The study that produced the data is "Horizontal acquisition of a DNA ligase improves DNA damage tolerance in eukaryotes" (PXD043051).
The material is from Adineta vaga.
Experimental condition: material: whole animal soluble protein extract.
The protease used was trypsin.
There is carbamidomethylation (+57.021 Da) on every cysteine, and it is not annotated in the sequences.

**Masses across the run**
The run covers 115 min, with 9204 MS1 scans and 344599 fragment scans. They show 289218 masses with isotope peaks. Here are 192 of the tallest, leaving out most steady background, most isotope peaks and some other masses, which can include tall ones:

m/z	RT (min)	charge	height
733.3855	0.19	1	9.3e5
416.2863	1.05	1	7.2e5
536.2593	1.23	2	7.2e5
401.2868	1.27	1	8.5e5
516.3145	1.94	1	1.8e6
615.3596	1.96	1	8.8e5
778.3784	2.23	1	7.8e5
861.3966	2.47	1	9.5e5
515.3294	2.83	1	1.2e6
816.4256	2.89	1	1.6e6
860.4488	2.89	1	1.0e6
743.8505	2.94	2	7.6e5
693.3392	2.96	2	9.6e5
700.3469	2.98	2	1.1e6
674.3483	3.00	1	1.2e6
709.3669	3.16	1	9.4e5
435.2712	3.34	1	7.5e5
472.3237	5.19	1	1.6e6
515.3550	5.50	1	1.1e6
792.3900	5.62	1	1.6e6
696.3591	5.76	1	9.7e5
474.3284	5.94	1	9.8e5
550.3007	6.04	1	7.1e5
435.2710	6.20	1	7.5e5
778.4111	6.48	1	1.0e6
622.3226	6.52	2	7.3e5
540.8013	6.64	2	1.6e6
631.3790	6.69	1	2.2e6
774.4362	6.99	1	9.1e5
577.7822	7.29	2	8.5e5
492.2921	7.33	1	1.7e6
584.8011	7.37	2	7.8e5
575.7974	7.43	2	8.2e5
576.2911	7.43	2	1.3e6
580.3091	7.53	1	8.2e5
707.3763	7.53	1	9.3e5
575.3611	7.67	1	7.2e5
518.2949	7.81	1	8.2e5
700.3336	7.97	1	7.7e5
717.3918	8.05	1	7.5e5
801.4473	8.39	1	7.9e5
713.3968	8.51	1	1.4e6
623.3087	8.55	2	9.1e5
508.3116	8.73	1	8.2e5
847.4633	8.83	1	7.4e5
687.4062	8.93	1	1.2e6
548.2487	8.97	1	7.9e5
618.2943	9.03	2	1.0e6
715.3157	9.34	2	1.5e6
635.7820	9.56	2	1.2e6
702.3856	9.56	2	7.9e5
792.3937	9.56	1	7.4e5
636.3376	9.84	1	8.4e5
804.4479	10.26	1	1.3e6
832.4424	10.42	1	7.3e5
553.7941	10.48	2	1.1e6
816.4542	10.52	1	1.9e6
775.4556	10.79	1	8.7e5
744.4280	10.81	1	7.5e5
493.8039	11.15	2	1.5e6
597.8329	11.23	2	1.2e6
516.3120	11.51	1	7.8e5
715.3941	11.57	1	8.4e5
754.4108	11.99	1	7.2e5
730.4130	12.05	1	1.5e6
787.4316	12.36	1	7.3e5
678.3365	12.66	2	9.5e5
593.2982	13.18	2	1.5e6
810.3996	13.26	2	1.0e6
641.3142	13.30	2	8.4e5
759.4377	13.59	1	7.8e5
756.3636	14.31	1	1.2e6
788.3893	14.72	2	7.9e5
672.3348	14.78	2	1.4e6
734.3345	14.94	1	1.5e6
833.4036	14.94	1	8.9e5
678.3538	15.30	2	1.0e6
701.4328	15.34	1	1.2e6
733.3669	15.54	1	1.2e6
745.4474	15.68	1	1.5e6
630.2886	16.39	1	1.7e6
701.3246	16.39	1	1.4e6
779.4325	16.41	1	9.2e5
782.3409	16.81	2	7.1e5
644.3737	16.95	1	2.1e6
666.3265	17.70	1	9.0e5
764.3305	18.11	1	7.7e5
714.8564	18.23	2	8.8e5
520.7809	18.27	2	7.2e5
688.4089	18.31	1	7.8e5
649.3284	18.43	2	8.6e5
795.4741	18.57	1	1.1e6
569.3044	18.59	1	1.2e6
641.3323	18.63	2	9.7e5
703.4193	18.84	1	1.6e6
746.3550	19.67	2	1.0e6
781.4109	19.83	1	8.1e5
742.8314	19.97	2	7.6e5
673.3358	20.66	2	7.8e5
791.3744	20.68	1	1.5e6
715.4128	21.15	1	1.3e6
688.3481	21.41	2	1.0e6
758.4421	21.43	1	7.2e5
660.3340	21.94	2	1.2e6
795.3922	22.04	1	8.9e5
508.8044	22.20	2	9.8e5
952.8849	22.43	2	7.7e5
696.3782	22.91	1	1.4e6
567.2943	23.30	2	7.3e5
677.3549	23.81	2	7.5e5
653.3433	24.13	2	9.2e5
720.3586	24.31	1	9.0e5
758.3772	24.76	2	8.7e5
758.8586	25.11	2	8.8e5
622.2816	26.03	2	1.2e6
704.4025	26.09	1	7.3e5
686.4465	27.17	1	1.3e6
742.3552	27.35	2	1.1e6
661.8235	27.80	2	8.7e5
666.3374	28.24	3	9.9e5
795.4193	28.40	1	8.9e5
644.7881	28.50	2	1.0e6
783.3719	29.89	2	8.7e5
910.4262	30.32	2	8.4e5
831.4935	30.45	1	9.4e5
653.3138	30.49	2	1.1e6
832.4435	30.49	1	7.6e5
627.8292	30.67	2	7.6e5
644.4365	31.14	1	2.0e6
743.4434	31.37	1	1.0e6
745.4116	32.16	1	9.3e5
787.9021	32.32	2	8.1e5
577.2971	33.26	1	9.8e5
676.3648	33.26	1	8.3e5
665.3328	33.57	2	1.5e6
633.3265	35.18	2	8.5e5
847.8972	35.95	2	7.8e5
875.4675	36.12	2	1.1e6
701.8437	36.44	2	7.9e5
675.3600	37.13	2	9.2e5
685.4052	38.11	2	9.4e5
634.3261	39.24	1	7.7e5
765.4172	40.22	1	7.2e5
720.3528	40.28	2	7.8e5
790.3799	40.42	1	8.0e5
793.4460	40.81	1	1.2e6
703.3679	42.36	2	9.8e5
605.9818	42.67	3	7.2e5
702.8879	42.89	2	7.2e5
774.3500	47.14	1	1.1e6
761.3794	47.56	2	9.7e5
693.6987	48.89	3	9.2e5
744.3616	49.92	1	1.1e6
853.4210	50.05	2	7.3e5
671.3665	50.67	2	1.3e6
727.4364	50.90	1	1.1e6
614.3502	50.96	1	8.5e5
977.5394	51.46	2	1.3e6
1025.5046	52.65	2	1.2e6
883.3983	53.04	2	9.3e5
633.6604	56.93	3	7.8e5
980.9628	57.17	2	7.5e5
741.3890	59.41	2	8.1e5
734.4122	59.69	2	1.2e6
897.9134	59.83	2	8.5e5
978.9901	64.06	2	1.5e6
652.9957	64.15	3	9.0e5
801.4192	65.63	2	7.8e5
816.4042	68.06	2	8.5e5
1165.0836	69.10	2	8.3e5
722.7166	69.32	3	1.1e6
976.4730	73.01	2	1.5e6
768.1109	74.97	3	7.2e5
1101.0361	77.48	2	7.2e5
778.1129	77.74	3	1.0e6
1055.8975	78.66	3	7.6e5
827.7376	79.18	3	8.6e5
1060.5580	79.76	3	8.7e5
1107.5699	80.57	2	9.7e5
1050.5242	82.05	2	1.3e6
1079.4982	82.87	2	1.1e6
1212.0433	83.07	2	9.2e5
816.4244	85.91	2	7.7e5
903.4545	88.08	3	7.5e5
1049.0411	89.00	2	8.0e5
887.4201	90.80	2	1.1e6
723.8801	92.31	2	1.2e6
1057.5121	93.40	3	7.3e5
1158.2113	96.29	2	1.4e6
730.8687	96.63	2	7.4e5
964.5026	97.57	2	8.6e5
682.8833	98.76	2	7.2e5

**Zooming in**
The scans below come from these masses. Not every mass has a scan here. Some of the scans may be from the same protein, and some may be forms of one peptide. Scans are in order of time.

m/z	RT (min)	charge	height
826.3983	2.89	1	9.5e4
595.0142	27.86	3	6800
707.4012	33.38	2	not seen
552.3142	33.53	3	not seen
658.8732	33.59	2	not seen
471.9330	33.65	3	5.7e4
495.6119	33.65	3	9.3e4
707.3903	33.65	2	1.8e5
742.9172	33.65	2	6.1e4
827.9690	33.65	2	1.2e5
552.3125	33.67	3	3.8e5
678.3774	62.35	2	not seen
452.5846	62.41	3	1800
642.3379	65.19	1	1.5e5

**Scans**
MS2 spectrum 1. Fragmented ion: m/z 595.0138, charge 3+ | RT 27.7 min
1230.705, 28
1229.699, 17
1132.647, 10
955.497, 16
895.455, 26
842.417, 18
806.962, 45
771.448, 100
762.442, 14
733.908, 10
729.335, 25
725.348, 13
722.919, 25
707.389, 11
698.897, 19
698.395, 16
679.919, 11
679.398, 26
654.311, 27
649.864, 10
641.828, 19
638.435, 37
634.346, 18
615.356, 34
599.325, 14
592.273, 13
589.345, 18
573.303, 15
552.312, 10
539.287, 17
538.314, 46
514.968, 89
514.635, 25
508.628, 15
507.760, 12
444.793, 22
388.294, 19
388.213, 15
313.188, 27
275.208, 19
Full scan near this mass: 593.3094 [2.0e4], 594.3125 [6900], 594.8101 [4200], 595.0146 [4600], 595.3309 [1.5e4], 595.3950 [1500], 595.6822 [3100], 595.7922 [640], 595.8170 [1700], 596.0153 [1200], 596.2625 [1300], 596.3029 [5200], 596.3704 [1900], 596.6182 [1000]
Assignment: GLAPSKPEDLHHLIKK
Posterior probability: 0.99
Explained peaks: 275.21: y2, 313.19: internal PSK, 388.29: y3, 444.79: y7 2+, 514.64: y13 3+, 538.31: y14 3+, 573.30: b11 2+, 589.35: prec-NH3 3+, 592.27: internal PEDLH, 615.36: y10 2+, 638.44: y5, 641.83: b12 2+, 654.31: internal PSKPED, 679.40: y11 2+, 722.92: y12 2+, 729.34: internal PEDLHH, 762.44: y13-H2O 2+, 771.45: y13 2+, 806.96: y14 2+, 895.46: b9, 1132.65: y9, 1229.70: y10

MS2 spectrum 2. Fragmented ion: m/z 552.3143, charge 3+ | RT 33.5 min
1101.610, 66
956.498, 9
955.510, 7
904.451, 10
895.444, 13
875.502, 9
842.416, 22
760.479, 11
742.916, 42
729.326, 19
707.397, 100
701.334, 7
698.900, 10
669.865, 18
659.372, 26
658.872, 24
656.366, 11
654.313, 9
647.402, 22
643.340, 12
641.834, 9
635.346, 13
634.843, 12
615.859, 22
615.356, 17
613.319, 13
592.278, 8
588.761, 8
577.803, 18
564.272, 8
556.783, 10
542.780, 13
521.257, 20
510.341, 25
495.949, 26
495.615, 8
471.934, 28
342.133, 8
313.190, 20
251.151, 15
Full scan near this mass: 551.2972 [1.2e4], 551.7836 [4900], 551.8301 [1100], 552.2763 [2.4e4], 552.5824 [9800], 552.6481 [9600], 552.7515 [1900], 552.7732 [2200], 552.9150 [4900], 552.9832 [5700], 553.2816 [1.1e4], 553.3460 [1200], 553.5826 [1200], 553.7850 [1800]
Relative to scan 1, this peptide measures about 128.10 Da lighter. The peaks in common include scan 1's b9 and b12 2+. Shifted by that mass, divided by the ion's charge: that scan's y5 to 510.34 (y4 here), y10 to 1101.61 (y9 here), y11 2+ to 615.36 (y10 2+ here), y12 2+ to 658.87 (y11 2+ here), y13 2+ to 707.40 (y12 2+ here).
Assignment: GLAPSKPEDLHHLIK
Posterior probability: 0.99
Explained peaks: 251.15: internal LH, 313.19: internal PSK, 471.93: y12 3+, 495.62: y13 3+, 510.34: y4, 615.36: y10 2+, 615.86: y10 2+ isotope, 641.83: b12 2+, 647.40: y5, 654.31: internal PSKPED, 658.87: y11 2+, 659.37: y11 2+ isotope, 707.40: y12 2+, 742.92: y13 2+, 760.48: y6, 875.50: y7, 895.44: b9, 1101.61: y9

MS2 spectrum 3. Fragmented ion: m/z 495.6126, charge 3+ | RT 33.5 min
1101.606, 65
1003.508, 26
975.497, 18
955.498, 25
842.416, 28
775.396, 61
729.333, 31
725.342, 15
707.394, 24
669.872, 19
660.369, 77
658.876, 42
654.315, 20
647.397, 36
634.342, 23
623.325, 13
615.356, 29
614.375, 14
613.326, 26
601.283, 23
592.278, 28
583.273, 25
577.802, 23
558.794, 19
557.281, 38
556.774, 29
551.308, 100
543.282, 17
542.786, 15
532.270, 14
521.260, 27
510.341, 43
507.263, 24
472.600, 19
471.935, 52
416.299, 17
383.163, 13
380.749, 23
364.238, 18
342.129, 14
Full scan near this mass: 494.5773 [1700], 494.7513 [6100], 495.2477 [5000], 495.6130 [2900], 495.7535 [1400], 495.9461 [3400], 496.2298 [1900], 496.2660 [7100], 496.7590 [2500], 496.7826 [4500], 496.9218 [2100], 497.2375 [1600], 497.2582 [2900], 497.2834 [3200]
Relative to scan 2, this peptide measures about 170.11 Da lighter. Shared peaks include that scan's y4, y5, y9, y10 2+, y11 2+, y12 2+ and y12 3+. Shifted by that mass, divided by the ion's charge: that scan's b9 to 725.34 (b7 here), b12 2+ to 556.77 (b10 2+ here).
Assignment: APSKPEDLHHLIK
Posterior probability: 0.99
Explained peaks: 342.13: internal PED, 364.24: internal HLI, 380.75: y6 2+, 471.94: y12 3+, 510.34: y4, 542.79: y9-NH3 2+, 551.31: y9 2+, 556.77: b10 2+, 557.28: b10 2+ isotope, 592.28: internal PEDLH, 613.33: b11 2+, 615.36: y10 2+, 647.40: y5, 654.32: internal PSKPED, 658.88: y11 2+, 669.87: b12 2+, 707.39: y12 2+, 725.34: b7, 729.33: internal PEDLHH, 975.50: b9, 1101.61: y9

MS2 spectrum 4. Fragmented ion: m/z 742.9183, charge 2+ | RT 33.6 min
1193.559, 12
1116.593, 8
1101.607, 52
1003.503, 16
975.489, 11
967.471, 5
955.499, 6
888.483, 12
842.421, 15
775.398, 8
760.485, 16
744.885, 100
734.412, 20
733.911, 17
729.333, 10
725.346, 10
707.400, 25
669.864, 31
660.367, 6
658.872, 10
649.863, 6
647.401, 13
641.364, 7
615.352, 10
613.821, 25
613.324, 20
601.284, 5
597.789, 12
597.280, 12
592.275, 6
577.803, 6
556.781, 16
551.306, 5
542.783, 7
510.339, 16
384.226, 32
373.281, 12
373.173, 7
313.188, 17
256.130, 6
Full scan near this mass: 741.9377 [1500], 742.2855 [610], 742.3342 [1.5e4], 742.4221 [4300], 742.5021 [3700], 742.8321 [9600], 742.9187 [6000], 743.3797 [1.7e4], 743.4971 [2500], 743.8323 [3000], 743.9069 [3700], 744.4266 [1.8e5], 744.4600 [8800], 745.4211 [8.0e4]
The same neutral mass as scan 3, at another charge and at about the same time. The peaks in common include scan 3's b12 2+, y4, y5, y9, y9 2+, y10 2+, y11 2+ and y12 2+.
Assignment: APSKPEDLHHLIK
Posterior probability: 0.99
Explained peaks: 256.13: b3, 313.19: internal PSK, 373.28: y3, 384.23: b4, 510.34: y4, 551.31: y9 2+, 556.78: b10 2+, 592.28: internal PEDLH, 613.32: b11 2+, 613.82: b11 2+ isotope, 615.35: y10 2+, 647.40: y5, 649.86: y11-H2O 2+, 658.87: y11 2+, 669.86: b12 2+, 707.40: y12 2+, 725.35: b7, 729.33: internal PEDLHH, 733.91: prec-H2O 2+, 734.41: prec-NH3 2+, 760.49: y6, 975.49: b9, 1101.61: y9

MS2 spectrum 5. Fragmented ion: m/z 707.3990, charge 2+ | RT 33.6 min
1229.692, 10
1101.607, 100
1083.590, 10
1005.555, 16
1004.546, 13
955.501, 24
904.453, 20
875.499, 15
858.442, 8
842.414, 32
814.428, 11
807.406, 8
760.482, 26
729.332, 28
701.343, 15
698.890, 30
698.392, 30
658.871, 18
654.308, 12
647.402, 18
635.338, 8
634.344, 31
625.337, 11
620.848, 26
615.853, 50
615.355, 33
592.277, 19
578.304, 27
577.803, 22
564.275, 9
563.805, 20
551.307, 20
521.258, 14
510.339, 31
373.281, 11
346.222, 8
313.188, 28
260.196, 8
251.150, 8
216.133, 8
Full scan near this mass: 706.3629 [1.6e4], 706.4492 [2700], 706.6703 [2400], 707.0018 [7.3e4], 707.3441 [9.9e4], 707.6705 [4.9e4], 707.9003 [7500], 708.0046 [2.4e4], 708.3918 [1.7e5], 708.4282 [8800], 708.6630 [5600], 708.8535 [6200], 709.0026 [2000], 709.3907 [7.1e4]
Compared with scan 3, this peptide measures about 71.03 Da lighter. Shared peaks include that scan's y4, y5, y9, y9 2+, y10 2+ and y11 2+. Shifted by that mass, divided by the ion's charge: scan 3's b7 to 654.31 (b6 here), b9 to 904.45 (b8 here), b10 2+ to 521.26 (b9 2+ here), b11 2+ to 577.80 (b10 2+ here), b12 2+ to 634.34 (b11 2+ here).
Assignment: PSKPEDLHHLIK
Posterior probability: 0.99
Explained peaks: 216.13: internal SK, 251.15: internal LH, 260.20: y2, 313.19: b3, 373.28: y3, 510.34: y4, 521.26: b9 2+, 551.31: y9 2+, 577.80: b10 2+, 578.30: b10 2+ isotope, 592.28: internal PEDLH, 615.36: y10 2+, 615.85: y10 2+ isotope, 625.34: b11-H2O 2+, 634.34: b11 2+, 647.40: y5, 654.31: b6, 658.87: y11 2+, 698.39: prec-H2O 2+, 698.89: prec-NH3 2+, 729.33: internal PEDLHH, 760.48: y6, 875.50: y7, 904.45: b8, 1004.55: y8, 1005.56: y8 isotope, 1083.59: y9-H2O, 1101.61: y9, 1229.69: y10

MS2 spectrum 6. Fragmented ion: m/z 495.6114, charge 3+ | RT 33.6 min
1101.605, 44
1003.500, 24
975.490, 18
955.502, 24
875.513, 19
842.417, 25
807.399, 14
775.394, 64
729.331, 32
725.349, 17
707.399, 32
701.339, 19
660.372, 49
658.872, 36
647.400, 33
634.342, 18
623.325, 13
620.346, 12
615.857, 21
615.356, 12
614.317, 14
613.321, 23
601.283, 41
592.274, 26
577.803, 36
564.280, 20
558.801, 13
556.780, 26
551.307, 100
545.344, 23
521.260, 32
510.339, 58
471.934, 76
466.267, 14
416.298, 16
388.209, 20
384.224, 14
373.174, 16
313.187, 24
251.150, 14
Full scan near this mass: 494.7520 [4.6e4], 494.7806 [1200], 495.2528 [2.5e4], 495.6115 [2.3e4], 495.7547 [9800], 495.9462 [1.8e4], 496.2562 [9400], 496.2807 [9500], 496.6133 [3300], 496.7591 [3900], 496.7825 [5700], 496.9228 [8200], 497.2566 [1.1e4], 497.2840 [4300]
The same precursor as scan 3 and at about the same time. Shared peaks include that scan's y4, y5, y9, y9 2+, y10 2+, y11 2+, y12 2+ and y12 3+.
Assignment: APSKPEDLHHLIK
Posterior probability: 0.99
Explained peaks: 313.19: internal PSK, 384.22: b4, 388.21: internal LHH, 471.93: y12 3+, 510.34: y4, 551.31: y9 2+, 556.78: b10 2+, 592.27: internal PEDLH, 613.32: b11 2+, 615.36: y10 2+, 647.40: y5, 658.87: y11 2+, 707.40: y12 2+, 725.35: b7, 729.33: internal PEDLHH, 875.51: y7, 975.49: b9, 1101.61: y9

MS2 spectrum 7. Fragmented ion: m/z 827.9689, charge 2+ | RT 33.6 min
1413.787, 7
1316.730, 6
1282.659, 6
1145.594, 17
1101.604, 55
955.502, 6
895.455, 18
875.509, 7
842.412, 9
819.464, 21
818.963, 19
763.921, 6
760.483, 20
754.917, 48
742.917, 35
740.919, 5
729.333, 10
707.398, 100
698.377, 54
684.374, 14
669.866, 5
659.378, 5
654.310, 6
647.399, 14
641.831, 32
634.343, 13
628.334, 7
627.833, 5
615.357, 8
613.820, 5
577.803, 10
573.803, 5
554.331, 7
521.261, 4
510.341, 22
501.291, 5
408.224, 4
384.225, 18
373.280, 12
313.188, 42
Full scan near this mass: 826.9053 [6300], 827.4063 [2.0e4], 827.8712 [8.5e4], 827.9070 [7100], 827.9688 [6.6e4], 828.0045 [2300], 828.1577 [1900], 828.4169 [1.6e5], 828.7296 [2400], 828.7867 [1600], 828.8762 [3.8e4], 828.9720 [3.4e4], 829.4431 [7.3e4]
Same neutral mass as scan 2, in a different charge state and at about the same time. Shared peaks include scan 2's y4, y5, y6, y7, y9, y10 2+, y12 2+ and y13 2+.
Assignment: GLAPSKPEDLHHLIK
Posterior probability: 0.99
Explained peaks: 313.19: internal PSK, 373.28: y3, 384.23: internal APSK, 408.22: b5-H2O, 501.29: internal LHHL, 510.34: y4, 554.33: b6, 615.36: y10 2+, 641.83: b12 2+, 647.40: y5, 654.31: internal PSKPED, 698.38: b13 2+, 707.40: y12 2+, 729.33: internal PEDLHH, 742.92: y13 2+, 754.92: b14 2+, 760.48: y6, 818.96: prec-H2O 2+, 819.46: prec-NH3 2+, 875.51: y7, 895.46: b9, 1101.60: y9, 1145.59: b11, 1282.66: b12, 1316.73: y11, 1413.79: y12

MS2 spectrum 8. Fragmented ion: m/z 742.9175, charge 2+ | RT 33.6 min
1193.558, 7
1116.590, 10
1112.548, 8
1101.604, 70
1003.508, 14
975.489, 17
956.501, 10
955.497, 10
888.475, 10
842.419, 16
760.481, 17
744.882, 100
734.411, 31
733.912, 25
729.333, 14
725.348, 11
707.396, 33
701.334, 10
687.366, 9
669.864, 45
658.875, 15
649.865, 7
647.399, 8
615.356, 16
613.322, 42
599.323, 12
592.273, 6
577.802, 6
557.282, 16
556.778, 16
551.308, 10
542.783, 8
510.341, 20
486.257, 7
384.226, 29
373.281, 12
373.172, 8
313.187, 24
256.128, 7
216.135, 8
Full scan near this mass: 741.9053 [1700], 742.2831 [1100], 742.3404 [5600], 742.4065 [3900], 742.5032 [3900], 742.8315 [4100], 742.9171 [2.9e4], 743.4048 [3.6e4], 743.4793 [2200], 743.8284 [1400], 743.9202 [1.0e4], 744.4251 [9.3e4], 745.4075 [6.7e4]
Same precursor as scan 4 and at about the same time. Recurring here: that scan's y4, y5, y6, y9, y9 2+, y10 2+, y11 2+ and y12 2+.
Assignment: APSKPEDLHHLIK
Posterior probability: 0.99
Explained peaks: 216.14: internal SK, 256.13: b3, 313.19: internal PSK, 373.28: y3, 384.23: b4, 510.34: y4, 551.31: y9 2+, 556.78: b10 2+, 557.28: b10 2+ isotope, 592.27: internal PEDLH, 613.32: b11 2+, 615.36: y10 2+, 647.40: y5, 649.87: y11-H2O 2+, 658.88: y11 2+, 669.86: b12 2+, 707.40: y12 2+, 725.35: b7, 729.33: internal PEDLHH, 733.91: prec-H2O 2+, 734.41: prec-NH3 2+, 760.48: y6, 975.49: b9, 1101.60: y9, 1112.55: b10

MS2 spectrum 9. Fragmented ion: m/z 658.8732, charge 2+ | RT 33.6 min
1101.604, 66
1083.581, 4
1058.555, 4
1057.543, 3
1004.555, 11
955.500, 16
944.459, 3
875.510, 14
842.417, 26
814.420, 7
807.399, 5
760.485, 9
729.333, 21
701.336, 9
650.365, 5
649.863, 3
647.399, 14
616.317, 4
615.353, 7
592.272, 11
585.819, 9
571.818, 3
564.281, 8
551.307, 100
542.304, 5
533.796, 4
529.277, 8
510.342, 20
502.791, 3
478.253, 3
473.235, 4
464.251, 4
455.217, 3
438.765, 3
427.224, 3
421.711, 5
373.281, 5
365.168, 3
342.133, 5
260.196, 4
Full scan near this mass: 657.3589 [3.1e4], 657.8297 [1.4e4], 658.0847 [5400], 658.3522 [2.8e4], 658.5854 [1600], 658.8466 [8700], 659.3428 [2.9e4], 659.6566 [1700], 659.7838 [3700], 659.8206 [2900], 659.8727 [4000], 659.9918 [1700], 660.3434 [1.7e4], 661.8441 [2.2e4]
Against scan 5, this peptide measures about 97.05 Da lighter. The peaks in common include that scan's y4, y5, y6, y7, y8, y9, y9 2+ and y10 2+. Moved by the same mass, divided by the ion's charge: that scan's b8 to 807.40 (b7 here), b10 2+ to 529.28 (b9 2+ here), b11 2+ to 585.82 (b10 2+ here).
Assignment: SKPEDLHHLIK
Posterior probability: 0.99
Explained peaks: 260.20: y2, 342.13: internal PED, 373.28: y3, 455.22: internal PEDL, 510.34: y4, 529.28: b9 2+, 542.30: y9-H2O 2+, 551.31: y9 2+, 585.82: b10 2+, 592.27: internal PEDLH, 615.35: y10 2+, 647.40: y5, 649.86: prec-H2O 2+, 650.37: prec-H2O 2+ isotope, 729.33: internal PEDLHH, 760.49: y6, 807.40: b7, 875.51: y7, 944.46: b8, 1004.56: y8, 1057.54: b9, 1101.60: y9

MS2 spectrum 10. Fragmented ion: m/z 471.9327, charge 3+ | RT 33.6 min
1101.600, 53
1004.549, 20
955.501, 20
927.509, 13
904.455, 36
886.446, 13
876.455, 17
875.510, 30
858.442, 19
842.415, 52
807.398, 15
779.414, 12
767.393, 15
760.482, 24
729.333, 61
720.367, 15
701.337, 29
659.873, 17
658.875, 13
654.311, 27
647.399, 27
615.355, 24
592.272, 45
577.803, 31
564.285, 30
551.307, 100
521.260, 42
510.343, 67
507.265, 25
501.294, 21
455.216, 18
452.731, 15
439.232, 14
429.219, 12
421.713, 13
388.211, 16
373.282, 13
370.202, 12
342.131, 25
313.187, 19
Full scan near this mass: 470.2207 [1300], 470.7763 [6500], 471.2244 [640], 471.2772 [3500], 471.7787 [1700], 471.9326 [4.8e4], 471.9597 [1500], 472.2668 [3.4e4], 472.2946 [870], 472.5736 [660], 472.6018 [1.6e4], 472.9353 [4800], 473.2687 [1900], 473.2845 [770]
The same neutral mass as scan 5, at another charge and at about the same time. Shared peaks include that scan's y5, y6, y7, y8, y9, y9 2+, y10 2+ and y11 2+.
Assignment: PSKPEDLHHLIK
Posterior probability: 0.99
Explained peaks: 313.19: b3, 342.13: internal PED, 373.28: y3, 388.21: internal LHH, 452.73: b8 2+, 455.22: internal PEDL, 501.29: internal LHHL, 510.34: y4, 521.26: b9 2+, 551.31: y9 2+, 577.80: b10 2+, 592.27: internal PEDLH, 615.36: y10 2+, 647.40: y5, 654.31: b6, 658.88: y11 2+, 729.33: internal PEDLHH, 760.48: y6, 767.39: b7, 875.51: y7, 876.46: a8, 886.45: b8-H2O, 904.46: b8, 1004.55: y8, 1101.60: y9

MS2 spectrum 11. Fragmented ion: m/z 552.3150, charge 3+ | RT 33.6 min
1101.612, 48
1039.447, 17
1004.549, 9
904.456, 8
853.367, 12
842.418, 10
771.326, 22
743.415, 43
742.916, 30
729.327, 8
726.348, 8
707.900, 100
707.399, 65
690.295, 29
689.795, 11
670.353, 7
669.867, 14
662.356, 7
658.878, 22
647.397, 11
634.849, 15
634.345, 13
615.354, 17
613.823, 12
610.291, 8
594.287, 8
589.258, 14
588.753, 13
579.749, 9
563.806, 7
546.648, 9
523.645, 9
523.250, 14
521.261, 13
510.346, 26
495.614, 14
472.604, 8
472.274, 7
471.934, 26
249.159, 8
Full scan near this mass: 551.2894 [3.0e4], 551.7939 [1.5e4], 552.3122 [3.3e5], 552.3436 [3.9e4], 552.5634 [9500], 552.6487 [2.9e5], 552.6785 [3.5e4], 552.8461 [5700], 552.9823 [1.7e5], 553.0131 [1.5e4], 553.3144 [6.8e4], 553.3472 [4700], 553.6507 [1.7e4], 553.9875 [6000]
The same neutral mass as scan 7, in a different charge state and at about the same time. Recurring here: that scan's y4, y5, y9, y10 2+, y12 2+ and y13 2+.
Assignment: GLAPSKPEDLHHLIK
Posterior probability: 0.99
Explained peaks: 471.93: y12 3+, 495.61: y13 3+, 510.35: y4, 546.65: prec-NH3 3+, 615.35: y10 2+, 634.35: b7-NH3, 647.40: y5, 658.88: y11 2+, 707.40: y12 2+, 707.90: y12 2+ isotope, 742.92: y13 2+, 743.42: y13 2+ isotope, 1004.55: y8, 1101.61: y9
Another precursor seems to contribute: IYAMHWGSDASSSSR/3 at m/z 552.25, with 523.25: y5, 594.29: y6, 853.37: y9, 1039.45: y10

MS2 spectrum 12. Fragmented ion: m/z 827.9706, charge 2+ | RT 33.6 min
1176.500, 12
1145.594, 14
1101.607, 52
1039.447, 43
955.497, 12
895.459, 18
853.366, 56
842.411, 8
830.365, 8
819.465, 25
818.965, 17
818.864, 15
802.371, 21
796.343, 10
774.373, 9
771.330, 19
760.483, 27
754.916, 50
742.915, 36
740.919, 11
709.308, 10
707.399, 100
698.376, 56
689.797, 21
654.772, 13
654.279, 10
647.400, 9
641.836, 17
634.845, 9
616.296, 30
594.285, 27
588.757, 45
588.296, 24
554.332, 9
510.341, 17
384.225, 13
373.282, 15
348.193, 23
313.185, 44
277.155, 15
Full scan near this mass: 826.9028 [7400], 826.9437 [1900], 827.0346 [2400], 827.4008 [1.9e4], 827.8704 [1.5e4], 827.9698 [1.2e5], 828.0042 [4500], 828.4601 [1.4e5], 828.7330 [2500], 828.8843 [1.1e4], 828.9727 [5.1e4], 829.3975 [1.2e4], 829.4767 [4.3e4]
The same precursor as scan 7 and at about the same time. Shared peaks include that scan's b14 2+, y3, y4, y5, y6, y9, y12 2+ and y13 2+.
Assignment: GLAPSKPEDLHHLIK
Posterior probability: 0.99
Explained peaks: 313.19: internal PSK, 373.28: y3, 384.23: internal APSK, 510.34: y4, 554.33: b6, 641.84: b12 2+, 647.40: y5, 698.38: b13 2+, 707.40: y12 2+, 742.92: y13 2+, 754.92: b14 2+, 760.48: y6, 818.97: prec-H2O 2+, 819.47: prec-NH3 2+, 895.46: b9, 1101.61: y9, 1145.59: b11
Another precursor seems to contribute: IYAMHWGSDASSSSR/2 at m/z 827.87, with 277.16: b2, 348.19: b3, 594.29: y6, 616.30: b5, 709.31: y7, 796.34: y8, 802.37: b6, 853.37: y9, 1039.45: y10, 1176.50: y11

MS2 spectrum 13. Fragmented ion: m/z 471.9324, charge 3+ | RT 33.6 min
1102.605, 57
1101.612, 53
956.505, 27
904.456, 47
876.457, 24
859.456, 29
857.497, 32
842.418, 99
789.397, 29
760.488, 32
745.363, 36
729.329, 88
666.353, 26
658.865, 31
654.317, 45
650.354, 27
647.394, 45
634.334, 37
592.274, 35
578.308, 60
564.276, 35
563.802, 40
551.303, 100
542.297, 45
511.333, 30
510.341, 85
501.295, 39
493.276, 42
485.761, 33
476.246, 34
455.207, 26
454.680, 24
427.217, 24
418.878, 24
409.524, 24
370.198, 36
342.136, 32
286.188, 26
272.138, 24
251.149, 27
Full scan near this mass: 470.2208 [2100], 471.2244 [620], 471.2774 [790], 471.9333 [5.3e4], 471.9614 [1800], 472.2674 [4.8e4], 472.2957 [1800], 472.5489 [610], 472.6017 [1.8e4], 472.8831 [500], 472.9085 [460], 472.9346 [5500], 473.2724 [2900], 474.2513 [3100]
Same precursor as scan 10 and at about the same time. Shared peaks include scan 10's b6, b8, y4, y5, y6, y9, y9 2+ and y11 2+.
Assignment: PSKPEDLHHLIK
Posterior probability: 0.99
Explained peaks: 501.30: internal LHHL, 510.34: y4, 542.30: y9-H2O 2+, 551.30: y9 2+, 592.27: internal PEDLH, 634.33: b11 2+, 647.39: y5, 650.35: y11-NH3 2+, 654.32: b6, 658.87: y11 2+, 729.33: internal PEDLHH, 760.49: y6, 857.50: y7-H2O, 876.46: a8, 904.46: b8, 1101.61: y9

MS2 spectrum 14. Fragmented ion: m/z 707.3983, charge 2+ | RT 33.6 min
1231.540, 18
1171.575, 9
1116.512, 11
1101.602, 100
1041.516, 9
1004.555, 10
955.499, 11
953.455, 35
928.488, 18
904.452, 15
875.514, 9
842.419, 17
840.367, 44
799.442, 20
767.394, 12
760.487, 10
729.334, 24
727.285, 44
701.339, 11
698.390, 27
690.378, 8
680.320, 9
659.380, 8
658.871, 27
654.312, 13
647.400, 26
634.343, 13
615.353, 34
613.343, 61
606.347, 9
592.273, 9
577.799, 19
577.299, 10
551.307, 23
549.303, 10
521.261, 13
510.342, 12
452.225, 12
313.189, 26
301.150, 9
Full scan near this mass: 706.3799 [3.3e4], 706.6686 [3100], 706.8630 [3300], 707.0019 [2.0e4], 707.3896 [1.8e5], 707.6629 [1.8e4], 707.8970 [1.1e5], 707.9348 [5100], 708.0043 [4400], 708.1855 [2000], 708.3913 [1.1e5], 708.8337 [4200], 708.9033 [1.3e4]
Same precursor as scan 5 and at about the same time. Shared peaks include scan 5's y5, y6, y7, y8, y9, y9 2+, y10 2+ and y11 2+.
Assignment: PSKPEDLHHLIK
Posterior probability: 0.99
Explained peaks: 313.19: b3, 510.34: y4, 521.26: b9 2+, 551.31: y9 2+, 577.80: b10 2+, 592.27: internal PEDLH, 606.35: y10-H2O 2+, 615.35: y10 2+, 634.34: b11 2+, 647.40: y5, 654.31: b6, 658.87: y11 2+, 698.39: prec-H2O 2+, 729.33: internal PEDLHH, 760.49: y6, 767.39: b7, 875.51: y7, 904.45: b8, 1004.56: y8, 1041.52: b9, 1101.60: y9

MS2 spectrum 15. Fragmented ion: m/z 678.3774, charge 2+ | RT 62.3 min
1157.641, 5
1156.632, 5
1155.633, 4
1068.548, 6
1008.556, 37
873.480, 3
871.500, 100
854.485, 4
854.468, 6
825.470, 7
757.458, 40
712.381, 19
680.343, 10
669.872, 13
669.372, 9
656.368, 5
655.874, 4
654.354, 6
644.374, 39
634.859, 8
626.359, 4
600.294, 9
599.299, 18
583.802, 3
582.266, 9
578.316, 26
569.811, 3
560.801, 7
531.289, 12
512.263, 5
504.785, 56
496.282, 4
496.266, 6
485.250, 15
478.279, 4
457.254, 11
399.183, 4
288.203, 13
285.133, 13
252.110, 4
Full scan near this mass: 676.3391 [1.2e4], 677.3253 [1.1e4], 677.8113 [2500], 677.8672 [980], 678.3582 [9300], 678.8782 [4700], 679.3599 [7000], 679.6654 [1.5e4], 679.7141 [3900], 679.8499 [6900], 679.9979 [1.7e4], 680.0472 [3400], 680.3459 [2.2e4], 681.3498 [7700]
Assignment: SLFHNIINELR
Posterior probability: 0.50
Lower-ranked matches: SIFHNIINELR (prob. 0.50)
Explained peaks, taking the likeliest candidate: 252.11: internal HN, 285.13: internal FH, 288.20: y2, 457.25: a4, 478.28: internal HNII, 485.25: b4, 496.27: y8-NH3 2+, 504.79: y8 2+, 512.26: internal LFHN, 531.29: y4, 569.81: y9-NH3 2+, 578.32: y9 2+, 582.27: b5-NH3, 599.30: b5, 626.36: y5-H2O, 634.86: y10 2+, 644.37: y5, 669.37: prec-H2O 2+, 669.87: prec-NH3 2+, 712.38: b6, 757.46: y6, 825.47: b7, 854.47: y7-NH3, 871.50: y7, 1008.56: y8, 1068.55: b9, 1155.63: y9, 1156.63: y9 isotope, 1157.64: y9 2nd isotope

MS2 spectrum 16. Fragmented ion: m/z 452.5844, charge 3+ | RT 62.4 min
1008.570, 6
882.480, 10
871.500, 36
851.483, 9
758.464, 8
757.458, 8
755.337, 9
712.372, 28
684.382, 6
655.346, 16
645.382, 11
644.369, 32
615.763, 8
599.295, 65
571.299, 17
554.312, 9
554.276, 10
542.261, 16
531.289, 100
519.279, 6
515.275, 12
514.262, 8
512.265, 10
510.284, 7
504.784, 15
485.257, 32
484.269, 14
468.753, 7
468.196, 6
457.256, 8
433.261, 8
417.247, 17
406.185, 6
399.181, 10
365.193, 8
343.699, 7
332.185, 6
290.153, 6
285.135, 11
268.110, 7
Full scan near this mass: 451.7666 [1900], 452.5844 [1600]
Assignment: SLFHNIINELR
Posterior probability: 0.50
Lower-ranked matches: SIFHNIINELR (prob. 0.50)
Explained peaks, taking the likeliest candidate: 285.14: internal FH, 365.19: internal HNI, 399.18: internal FHN, 417.25: y3, 457.26: a4, 485.26: b4, 504.78: y8 2+, 512.27: internal LFHN, 514.26: y4-NH3, 531.29: y4, 571.30: a5, 599.30: b5, 644.37: y5, 684.38: a6, 712.37: b6, 757.46: y6, 871.50: y7, 1008.57: y8

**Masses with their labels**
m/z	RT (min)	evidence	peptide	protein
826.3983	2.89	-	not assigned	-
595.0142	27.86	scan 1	GLAPSKPEDLHHLIKK	Small ribosomal subunit protein uS15 (A0A816GLX3)
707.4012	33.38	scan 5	PSKPEDLHHLIK	Small ribosomal subunit protein uS15 (A0A816GLX3)
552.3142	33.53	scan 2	GLAPSKPEDLHHLIK	Small ribosomal subunit protein uS15 (A0A816GLX3)
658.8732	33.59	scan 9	SKPEDLHHLIK	Small ribosomal subunit protein uS15 (A0A816GLX3)
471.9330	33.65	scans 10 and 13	PSKPEDLHHLIK	Small ribosomal subunit protein uS15 (A0A816GLX3)
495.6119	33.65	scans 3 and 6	APSKPEDLHHLIK	Small ribosomal subunit protein uS15 (A0A816GLX3)
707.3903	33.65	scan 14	PSKPEDLHHLIK	Small ribosomal subunit protein uS15 (A0A816GLX3)
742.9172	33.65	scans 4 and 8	APSKPEDLHHLIK	Small ribosomal subunit protein uS15 (A0A816GLX3)
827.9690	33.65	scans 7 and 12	GLAPSKPEDLHHLIK	Small ribosomal subunit protein uS15 (A0A816GLX3)
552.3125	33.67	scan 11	GLAPSKPEDLHHLIK	Small ribosomal subunit protein uS15 (A0A816GLX3)
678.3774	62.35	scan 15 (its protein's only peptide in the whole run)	SLFHNIINELR (I or L uncertain)	Uncharacterized protein (A0A813V3P7) (rests on one peptide)
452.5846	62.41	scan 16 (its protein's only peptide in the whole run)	SLFHNIINELR (I or L uncertain)	Uncharacterized protein (A0A813V3P7) (rests on one peptide)
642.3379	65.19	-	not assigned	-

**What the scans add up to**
- Scans 1, 2, 3, 4, 5, 6, 7, 8, 9, 10, 11, 12, 13 and 14: 5 peptides of Small ribosomal subunit protein uS15 (EDS130_LOCUS30007, A0A816GLX3, Adineta ricciae). These scans cover residues 79-94 of its 151 residues.